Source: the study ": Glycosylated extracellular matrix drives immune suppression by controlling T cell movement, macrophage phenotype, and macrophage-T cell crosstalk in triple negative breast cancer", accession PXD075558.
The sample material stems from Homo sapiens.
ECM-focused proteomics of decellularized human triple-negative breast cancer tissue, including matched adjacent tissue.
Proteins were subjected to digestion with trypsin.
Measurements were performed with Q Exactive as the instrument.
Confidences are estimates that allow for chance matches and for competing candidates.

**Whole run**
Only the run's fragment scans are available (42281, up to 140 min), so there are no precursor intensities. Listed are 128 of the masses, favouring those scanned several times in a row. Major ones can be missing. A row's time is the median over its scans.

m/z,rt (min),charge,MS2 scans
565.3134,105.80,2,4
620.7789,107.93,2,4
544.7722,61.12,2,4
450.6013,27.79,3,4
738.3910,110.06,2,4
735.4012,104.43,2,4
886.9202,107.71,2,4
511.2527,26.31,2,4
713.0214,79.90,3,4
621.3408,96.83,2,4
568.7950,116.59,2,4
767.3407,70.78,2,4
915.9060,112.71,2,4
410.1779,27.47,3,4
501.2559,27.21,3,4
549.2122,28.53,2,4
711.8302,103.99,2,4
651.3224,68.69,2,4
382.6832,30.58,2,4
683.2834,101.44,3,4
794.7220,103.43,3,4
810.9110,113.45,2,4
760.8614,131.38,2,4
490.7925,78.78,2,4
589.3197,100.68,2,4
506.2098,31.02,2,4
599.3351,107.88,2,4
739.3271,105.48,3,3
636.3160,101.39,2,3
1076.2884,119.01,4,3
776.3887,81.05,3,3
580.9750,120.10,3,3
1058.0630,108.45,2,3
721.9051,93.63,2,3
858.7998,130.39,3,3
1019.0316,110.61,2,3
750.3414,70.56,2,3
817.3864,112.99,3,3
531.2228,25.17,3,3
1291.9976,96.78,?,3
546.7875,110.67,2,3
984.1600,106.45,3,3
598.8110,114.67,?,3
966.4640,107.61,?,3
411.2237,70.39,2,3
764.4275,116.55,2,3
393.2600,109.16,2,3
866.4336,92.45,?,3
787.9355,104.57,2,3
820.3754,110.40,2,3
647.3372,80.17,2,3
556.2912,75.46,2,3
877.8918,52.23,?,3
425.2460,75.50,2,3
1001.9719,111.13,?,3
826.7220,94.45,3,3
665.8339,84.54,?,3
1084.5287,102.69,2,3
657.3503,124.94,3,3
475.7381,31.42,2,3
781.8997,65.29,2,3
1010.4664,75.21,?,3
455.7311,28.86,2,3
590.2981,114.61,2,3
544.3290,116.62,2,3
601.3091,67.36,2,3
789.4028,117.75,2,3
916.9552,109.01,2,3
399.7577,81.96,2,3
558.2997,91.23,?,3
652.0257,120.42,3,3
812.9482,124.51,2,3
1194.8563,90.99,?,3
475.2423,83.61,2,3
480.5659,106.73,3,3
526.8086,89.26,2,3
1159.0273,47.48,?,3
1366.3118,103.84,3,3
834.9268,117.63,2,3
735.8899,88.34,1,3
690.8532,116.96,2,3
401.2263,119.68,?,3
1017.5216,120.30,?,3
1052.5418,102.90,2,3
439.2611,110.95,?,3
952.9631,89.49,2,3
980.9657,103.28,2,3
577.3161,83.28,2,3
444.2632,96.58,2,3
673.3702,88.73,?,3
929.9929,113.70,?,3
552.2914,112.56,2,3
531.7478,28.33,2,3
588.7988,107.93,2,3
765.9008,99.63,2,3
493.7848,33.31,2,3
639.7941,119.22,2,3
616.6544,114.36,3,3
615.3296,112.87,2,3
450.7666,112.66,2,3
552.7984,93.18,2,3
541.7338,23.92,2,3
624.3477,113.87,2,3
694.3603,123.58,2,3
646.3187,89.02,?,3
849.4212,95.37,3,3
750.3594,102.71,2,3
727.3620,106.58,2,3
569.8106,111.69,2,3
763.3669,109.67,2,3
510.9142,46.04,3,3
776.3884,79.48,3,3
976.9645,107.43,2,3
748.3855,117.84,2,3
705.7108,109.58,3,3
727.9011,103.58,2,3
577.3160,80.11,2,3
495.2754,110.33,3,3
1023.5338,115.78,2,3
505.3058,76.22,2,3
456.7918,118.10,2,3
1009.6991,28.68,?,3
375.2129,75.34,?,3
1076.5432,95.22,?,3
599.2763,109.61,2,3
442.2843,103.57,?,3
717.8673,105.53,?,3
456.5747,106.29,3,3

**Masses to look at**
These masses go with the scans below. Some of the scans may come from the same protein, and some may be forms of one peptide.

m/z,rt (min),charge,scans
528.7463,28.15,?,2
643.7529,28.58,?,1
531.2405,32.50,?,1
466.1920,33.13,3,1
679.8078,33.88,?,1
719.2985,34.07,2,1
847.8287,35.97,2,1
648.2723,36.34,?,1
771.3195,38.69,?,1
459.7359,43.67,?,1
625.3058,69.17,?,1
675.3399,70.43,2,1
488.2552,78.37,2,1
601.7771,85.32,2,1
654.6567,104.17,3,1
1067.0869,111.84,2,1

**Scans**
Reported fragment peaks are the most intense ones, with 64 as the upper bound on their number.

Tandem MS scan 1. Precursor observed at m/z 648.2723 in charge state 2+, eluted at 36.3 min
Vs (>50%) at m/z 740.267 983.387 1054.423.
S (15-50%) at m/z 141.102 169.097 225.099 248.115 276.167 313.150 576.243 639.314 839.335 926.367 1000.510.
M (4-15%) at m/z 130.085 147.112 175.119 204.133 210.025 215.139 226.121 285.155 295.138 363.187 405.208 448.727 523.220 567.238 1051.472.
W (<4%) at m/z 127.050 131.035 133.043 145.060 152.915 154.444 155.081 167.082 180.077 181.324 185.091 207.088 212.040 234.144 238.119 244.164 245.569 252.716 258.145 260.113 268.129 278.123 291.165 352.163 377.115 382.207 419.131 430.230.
Peak identities: 127.050 is b2-H2O; 130.085 is y1-NH3; 133.043 is immonium C(cam); 141.102 is internal-PA-CO; 145.060 is b2; 147.112 is y1; 167.082 is internal-SP-H2O; 169.097 is internal-PA; 185.091 is internal-SP; 258.145 is y2-H2O; 285.155 is a4; 295.138 is b4-H2O; 313.150 is b4; 352.163 is b5-H2O; 363.187 is y3; 523.220 is y4; 567.238 is y11-H2O(2+); 576.243 is y11(2+); 740.267 is y6; 839.335 is y7; 926.367 is y8; 983.387 is y9; 1054.423 is y10
Shortlist: {"GSPAGSVGC[Carbamidomethyl]C[Carbamidomethyl]SEK": "confident, 99%"}
From: Desmocollin-3 (DSC3, Q14574), a common contaminant

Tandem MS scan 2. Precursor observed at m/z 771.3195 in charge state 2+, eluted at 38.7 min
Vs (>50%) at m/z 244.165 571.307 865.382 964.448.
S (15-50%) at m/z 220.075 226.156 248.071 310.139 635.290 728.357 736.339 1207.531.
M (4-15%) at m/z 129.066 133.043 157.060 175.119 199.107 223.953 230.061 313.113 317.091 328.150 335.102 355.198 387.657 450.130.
Peak identities: 133.043 is a1; 175.119 is y1; 220.075 is a2; 230.061 is b2-H2O; 248.071 is b2; 317.091 is b3-H2O; 335.102 is b3; 450.130 is b4; 635.290 is y5; 736.339 is y6; 865.382 is y7; 964.448 is y8; 1207.531 is y10
Shortlist: {"C[Carbamidomethyl]SSDQVETQAC[Carbamidomethyl]TR": "confident, 99%"}
From: Tumor necrosis factor receptor superfamily member 1B (TNFRSF1B, P20333)

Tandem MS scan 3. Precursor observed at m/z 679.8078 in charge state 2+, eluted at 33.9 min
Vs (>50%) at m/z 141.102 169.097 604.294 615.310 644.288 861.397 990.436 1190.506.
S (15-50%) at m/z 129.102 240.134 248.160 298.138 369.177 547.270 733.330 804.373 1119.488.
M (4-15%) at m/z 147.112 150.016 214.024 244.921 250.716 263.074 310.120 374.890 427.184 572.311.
Peak identities: 129.102 is y1-H2O; 141.102 is a2; 147.112 is y1; 169.097 is b2; 240.134 is b3; 248.160 is y2; 298.138 is internal-PAE; 369.177 is b4; 427.184 is internal-PAEE; 547.270 is y5; 604.294 is y6; 644.288 is y13(2+); 733.330 is y7; 804.373 is y8; 861.397 is y9; 990.436 is y10; 1119.488 is y11; 1190.506 is y12
Shortlist: {"APAEEGAEGPSDTK": "confident, 99%"}
From: Zinc finger protein 516 (ZNF516, Q92618)

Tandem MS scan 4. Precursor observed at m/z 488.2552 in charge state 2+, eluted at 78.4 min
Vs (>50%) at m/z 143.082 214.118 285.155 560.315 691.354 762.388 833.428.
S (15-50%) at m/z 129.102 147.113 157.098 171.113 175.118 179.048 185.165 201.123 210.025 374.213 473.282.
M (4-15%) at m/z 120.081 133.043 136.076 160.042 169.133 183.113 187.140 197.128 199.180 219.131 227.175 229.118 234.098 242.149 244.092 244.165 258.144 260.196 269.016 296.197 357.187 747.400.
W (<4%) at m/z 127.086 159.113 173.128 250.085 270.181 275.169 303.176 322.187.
Peak identities: 143.082 is b1; 171.113 is internal-VA; 175.118 is y1; 214.118 is b2; 258.144 is internal-SVA; 285.155 is b3; 303.176 is y2; 357.187 is y3-NH3; 374.213 is y3; 473.282 is y4; 560.315 is y5; 691.354 is y6; 762.388 is y7; 833.428 is y8
Shortlist: {"[Carbamyl]-VAAMSVAQR": "probable, 85%"}
From: ATP-dependent RNA helicase DHX15 (DHX15, O43143)

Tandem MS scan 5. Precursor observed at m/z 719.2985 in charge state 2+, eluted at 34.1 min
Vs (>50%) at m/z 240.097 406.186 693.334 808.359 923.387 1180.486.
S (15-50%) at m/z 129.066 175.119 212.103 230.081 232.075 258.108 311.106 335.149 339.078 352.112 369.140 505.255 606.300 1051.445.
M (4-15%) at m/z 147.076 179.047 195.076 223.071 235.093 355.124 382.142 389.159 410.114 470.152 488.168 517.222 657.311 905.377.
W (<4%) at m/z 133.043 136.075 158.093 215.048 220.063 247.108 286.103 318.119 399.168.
Peak identities: 133.043 is immonium C(cam); 158.093 is y1-NH3; 175.119 is y1; 232.075 is internal-AC[Carbamidomethyl]; 240.097 is b2-H2O; 258.108 is b2; 318.119 is y2-NH3; 335.149 is y2; 369.140 is b3-H2O; 389.159 is y3-NH3; 406.186 is y3; 505.255 is y4; 517.222 is y9-H2O(2+); 606.300 is y5; 693.334 is y6; 808.359 is y7; 905.377 is y8-H2O; 923.387 is y8; 1051.445 is y9; 1180.486 is y10
Shortlist: {"EQEQDDSTVAC[Carbamidomethyl]R": "confident, 99%"}
From: Lysine-specific demethylase 3B (KDM3B, Q7LBC6)

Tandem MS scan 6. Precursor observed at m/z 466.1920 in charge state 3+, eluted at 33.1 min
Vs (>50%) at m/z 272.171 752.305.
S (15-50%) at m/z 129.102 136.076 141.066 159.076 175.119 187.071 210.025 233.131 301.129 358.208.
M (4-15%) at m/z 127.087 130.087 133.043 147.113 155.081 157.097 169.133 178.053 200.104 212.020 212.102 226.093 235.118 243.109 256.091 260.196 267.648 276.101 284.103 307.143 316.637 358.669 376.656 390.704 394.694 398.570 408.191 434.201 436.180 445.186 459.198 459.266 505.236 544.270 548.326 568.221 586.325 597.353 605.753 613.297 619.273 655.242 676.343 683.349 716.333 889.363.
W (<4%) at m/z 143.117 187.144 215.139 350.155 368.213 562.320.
Peak identities: 129.102 is y1-H2O; 130.087 is y1-NH3; 133.043 is immonium C(cam); 136.076 is immonium Y; 147.113 is y1; 159.076 is a2; 187.071 is b2; 256.091 is b3-H2O; 276.101 is y4-NH3(2+); 307.143 is y2; 376.656 is y6(2+); 408.191 is y3; 436.180 is y7-H2O(2+); 445.186 is y7(2+); 459.198 is internal-SAYH; 568.221 is y4; 605.753 is y10(2+); 752.305 is y6; 889.363 is y7
Shortlist: {"ADSAYHPSC[Carbamidomethyl]TC[Carbamidomethyl]K": "confident, 99%"}
From: Choline dehydrogenase, mitochondrial (CHDH, Q8NE62)

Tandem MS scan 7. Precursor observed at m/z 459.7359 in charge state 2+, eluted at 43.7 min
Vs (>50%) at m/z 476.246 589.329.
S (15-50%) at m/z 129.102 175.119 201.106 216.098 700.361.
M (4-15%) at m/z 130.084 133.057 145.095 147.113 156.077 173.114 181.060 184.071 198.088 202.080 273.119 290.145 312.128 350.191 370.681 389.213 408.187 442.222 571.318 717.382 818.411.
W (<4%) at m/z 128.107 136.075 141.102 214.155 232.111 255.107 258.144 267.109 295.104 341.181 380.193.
Peak identities: 175.119 is y1; 184.071 is b3-H2O; 198.088 is internal-SQ-H2O; 202.080 is b3; 216.098 is internal-SQ; 273.119 is y2-NH3; 290.145 is y2; 312.128 is b4-H2O; 350.191 is y6-H2O(2+); 389.213 is y3; 476.246 is y4; 571.318 is y5-H2O; 589.329 is y5; 700.361 is y6-NH3; 717.382 is y6
Shortlist: {"GGSQLSVDR": "confident, 99%"}
From: Peroxidasin homolog (PXDN, Q92626)

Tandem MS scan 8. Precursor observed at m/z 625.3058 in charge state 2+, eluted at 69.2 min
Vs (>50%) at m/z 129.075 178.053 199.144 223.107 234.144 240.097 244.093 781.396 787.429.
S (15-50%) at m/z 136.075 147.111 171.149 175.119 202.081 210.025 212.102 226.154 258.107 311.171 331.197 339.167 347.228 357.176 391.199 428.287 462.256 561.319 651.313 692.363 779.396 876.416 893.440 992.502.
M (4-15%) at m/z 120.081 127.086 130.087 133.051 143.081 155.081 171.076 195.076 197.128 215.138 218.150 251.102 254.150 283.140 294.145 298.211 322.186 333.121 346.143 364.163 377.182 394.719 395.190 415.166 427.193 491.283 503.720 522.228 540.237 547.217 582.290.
Peak identities: 130.087 is y1-NH3; 147.111 is y1; 234.144 is y2; 240.097 is b2-H2O; 258.107 is b2; 333.121 is internal-NSM; 339.167 is b3-H2O; 346.143 is internal-MVD; 347.228 is y3; 357.176 is b3; 462.256 is y4; 540.237 is b5-H2O; 561.319 is y5; 692.363 is y6; 779.396 is y7; 876.416 is y8-NH3; 893.440 is y8; 992.502 is y9
Shortlist: {"EQVNSMVDISK": "confident, 99%"}
From: Intermediate conductance calcium-activated potassium channel protein 4 (KCNN4, O15554)

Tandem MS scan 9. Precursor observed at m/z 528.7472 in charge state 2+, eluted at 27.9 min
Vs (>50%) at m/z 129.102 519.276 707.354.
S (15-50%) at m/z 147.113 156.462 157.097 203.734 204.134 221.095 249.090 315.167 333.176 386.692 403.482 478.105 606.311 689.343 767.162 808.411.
Peak identities: 129.102 is y1-H2O; 147.113 is y1; 204.134 is y2; 221.095 is a2; 249.090 is b2; 315.167 is y3-H2O; 333.176 is y3; 519.276 is y5; 606.311 is y6; 689.343 is y7-H2O; 707.354 is y7; 808.411 is y8
Shortlist: {"M[Oxidation]TTTSSVEGK": "confident, 99%"}
From: Dihydrofolate reductase (DHFR, P00374) (or a close relative)

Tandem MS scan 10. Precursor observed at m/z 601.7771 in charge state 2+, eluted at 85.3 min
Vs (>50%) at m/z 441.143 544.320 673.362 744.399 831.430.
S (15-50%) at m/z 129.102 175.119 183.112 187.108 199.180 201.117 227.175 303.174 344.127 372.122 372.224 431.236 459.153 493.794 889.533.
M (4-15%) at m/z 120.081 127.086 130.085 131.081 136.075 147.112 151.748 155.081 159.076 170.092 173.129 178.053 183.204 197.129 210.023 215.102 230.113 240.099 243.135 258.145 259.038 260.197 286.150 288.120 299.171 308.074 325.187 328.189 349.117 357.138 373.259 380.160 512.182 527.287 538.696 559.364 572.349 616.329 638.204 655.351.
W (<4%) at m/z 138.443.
Peak identities: 131.081 is internal-SA-CO; 159.076 is internal-SA; 175.119 is y1; 243.135 is internal-EI; 259.038 is b2; 286.150 is y2-NH3; 288.120 is internal-SAE; 303.174 is y2; 344.127 is a3; 372.122 is b3; 431.236 is y3; 441.143 is b4-H2O; 459.153 is b4; 512.182 is b5-H2O; 544.320 is y4; 655.351 is y5-H2O; 673.362 is y5; 744.399 is y6; 831.430 is y7
Shortlist: {"C[Pyro-carbamidomethyl]DISAEIQQR": "likely, 75%"}
From: Protein PML (PML, P29590), if the peptide is right

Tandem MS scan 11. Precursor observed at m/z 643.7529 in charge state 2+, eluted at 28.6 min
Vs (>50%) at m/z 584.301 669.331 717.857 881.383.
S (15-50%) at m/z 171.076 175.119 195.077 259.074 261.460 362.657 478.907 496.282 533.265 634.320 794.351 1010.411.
Peak identities: 175.119 is y1; 259.074 is b2-H2O; 533.265 is y5; 634.320 is y6; 794.351 is y7; 881.383 is y8; 1010.411 is y9
Shortlist: {"EM[Oxidation]ESC[Carbamidomethyl]TSAAER": "confident, 99%"}
From: Proline dehydrogenase 1, mitochondrial (PRODH, O43272)

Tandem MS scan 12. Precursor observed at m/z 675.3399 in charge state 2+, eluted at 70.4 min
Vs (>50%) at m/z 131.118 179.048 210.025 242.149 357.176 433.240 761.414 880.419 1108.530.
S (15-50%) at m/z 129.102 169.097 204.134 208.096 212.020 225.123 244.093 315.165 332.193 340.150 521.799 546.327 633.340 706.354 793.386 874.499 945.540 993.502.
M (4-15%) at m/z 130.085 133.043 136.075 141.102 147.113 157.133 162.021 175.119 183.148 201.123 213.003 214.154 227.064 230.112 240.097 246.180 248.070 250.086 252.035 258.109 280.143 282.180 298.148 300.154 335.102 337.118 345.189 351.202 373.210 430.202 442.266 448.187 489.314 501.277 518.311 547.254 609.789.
Peak identities: 129.102 is y1-H2O; 130.085 is y1-NH3; 133.043 is immonium C(cam); 147.113 is y1; 201.123 is internal-LS; 204.134 is y2; 214.154 is a2; 225.123 is b2-NH3; 230.112 is internal-TQ; 242.149 is b2; 244.093 is internal-QD; 248.070 is internal-SC[Carbamidomethyl]; 315.165 is y3-NH3; 332.193 is y3; 335.102 is internal-SSC[Carbamidomethyl]; 340.150 is b3-NH3; 357.176 is b3; 433.240 is y4; 448.187 is internal-LSSC[Carbamidomethyl]; 546.327 is y5; 609.789 is y11-H2O(2+); 706.354 is y6; 793.386 is y7; 880.419 is y8; 993.502 is y9; 1108.530 is y10
Shortlist: {"LQDLSSC[Carbamidomethyl]ITQGK": "confident, 99%"}
From: Protein PML (PML, P29590)

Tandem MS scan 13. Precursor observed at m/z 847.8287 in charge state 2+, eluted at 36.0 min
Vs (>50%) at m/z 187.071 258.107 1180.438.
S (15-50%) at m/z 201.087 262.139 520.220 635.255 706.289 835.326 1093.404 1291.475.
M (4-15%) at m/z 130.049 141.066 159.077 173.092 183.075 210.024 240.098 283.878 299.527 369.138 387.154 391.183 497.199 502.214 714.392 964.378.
Peak identities: 159.077 is a2; 173.092 is internal-EA-CO; 183.075 is internal-EA-H2O; 187.071 is b2; 201.087 is internal-EA; 240.098 is b3-H2O; 258.107 is b3; 262.139 is y2; 369.138 is b4-H2O; 387.154 is b4; 391.183 is y3; 497.199 is b5-H2O; 502.214 is y4-H2O; 520.220 is y4; 635.255 is y5; 706.289 is y6; 835.326 is y7; 964.378 is y8; 1093.404 is y9; 1180.438 is y10; 1291.475 is y11-NH3
Shortlist: {"GEAEQSEEEADEEDK": "confident, 99%"}
From: Microtubule-associated protein 1B (MAP1B, P46821)

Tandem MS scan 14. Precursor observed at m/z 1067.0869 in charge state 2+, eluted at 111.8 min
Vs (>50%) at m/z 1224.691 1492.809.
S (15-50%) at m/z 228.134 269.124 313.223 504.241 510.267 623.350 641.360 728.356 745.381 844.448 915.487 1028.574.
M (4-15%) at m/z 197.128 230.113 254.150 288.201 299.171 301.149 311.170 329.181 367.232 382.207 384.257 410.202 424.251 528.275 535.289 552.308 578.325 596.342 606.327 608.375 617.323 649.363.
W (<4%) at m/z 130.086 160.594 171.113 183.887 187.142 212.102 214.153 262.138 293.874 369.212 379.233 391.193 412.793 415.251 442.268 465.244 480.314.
Peak identities: 130.086 is y1-NH3; 171.113 is b2; 197.128 is internal-PV; 212.102 is internal-NP; 228.134 is b3; 230.113 is internal-TQ; 262.138 is y2; 269.124 is internal-PGN; 299.171 is internal-AVQ; 301.149 is internal-TQA; 311.170 is internal-NPV; 329.181 is internal-GGLT; 424.251 is b5-H2O; 442.268 is b5; 465.244 is internal-PGNPV; 480.314 is internal-PVLAV; 504.241 is y4; 552.308 is b6-H2O; 578.325 is internal-PGNPVL; 608.375 is internal-PVLAVQ; 617.323 is y5; 623.350 is b7-H2O; 641.360 is b7; 728.356 is y6-NH3; 745.381 is y6; 844.448 is y7; 915.487 is y8; 1028.574 is y9; 1224.691 is y11; 1492.809 is y14
Shortlist: {"LGGLTQAPGNPVLAVQINQDK": "probable, 95%"}
From: Splicing factor U2AF 65 kDa subunit (U2AF2, P26368)

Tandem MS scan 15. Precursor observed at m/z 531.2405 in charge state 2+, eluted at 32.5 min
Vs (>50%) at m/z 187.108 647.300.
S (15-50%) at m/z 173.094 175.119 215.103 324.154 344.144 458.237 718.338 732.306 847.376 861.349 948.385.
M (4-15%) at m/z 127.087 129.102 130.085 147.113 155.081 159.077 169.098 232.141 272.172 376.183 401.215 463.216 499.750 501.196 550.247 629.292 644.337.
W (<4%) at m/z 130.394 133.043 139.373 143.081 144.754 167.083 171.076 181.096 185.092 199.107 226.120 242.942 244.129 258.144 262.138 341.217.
Peak identities: 129.102 is y1-H2O; 130.085 is y1-NH3; 147.113 is y1; 167.083 is internal-PS-H2O; 169.098 is internal-AP; 185.092 is internal-PS; 187.108 is a2; 215.103 is b2; 244.129 is y2-H2O; 262.138 is y2; 324.154 is y6(2+); 344.144 is b3; 376.183 is y3; 463.216 is y4; 501.196 is internal-PSSND; 550.247 is y5; 629.292 is y6-H2O; 647.300 is y6; 718.338 is y7; 847.376 is y8
Shortlist: {"DVEAPSSNDK": "confident, 99%"}
From: NPC intracellular cholesterol transporter 1 (NPC1, O15118)

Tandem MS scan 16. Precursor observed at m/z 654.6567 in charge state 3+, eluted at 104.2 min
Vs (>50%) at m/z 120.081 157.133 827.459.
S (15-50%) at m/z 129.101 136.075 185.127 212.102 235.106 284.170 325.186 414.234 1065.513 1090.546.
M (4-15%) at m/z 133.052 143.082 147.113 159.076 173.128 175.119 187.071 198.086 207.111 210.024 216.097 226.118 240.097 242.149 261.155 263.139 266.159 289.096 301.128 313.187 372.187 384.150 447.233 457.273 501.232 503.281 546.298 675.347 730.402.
Peak identities: 129.101 is y1-H2O; 136.075 is immonium Y; 147.113 is y1; 157.133 is a2; 185.127 is b2; 198.086 is internal-GSA-H2O; 216.097 is internal-GSA; 242.149 is b3; 266.159 is y2-H2O; 284.170 is y2; 447.233 is y3; 546.298 is y4; 675.347 is y5; 1090.546 is y9
Shortlist: {"AIGSASEGAQSSLQEVYHK": "probable, 90%"}
From: Proteasome subunit alpha type-5 (PSMA5, P28066)

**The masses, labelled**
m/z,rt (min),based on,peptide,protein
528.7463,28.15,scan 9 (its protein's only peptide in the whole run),M[Oxidation]TTTSSVEGK,DHFR (or a close relative) (rests on one peptide)
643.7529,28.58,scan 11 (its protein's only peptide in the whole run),EM[Oxidation]ESC[Carbamidomethyl]TSAAER,PRODH (rests on one peptide)
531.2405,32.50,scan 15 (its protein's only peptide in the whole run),DVEAPSSNDK,NPC1 (rests on one peptide)
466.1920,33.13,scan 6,ADSAYHPSC[Carbamidomethyl]TC[Carbamidomethyl]K,CHDH
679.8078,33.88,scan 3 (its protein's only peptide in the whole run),APAEEGAEGPSDTK,ZNF516 (rests on one peptide)
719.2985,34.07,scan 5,EQEQDDSTVAC[Carbamidomethyl]R,KDM3B
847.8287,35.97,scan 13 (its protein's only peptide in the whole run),GEAEQSEEEADEEDK,MAP1B (rests on one peptide)
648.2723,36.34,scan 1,GSPAGSVGC[Carbamidomethyl]C[Carbamidomethyl]SEK,"DSC3, a contaminant"
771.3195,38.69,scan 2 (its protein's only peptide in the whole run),C[Carbamidomethyl]SSDQVETQAC[Carbamidomethyl]TR,TNFRSF1B (rests on one peptide)
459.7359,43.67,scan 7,GGSQLSVDR,PXDN
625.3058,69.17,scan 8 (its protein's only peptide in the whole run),EQVNSMVDISK,KCNN4 (rests on one peptide)
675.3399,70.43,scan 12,LQDLSSC[Carbamidomethyl]ITQGK,PML
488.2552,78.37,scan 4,[Carbamyl]-VAAMSVAQR,DHX15
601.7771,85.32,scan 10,C[Pyro-carbamidomethyl]DISAEIQQR (uncertain),"PML, if the peptide is right"
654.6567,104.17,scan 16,AIGSASEGAQSSLQEVYHK,PSMA5
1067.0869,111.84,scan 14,LGGLTQAPGNPVLAVQINQDK,U2AF2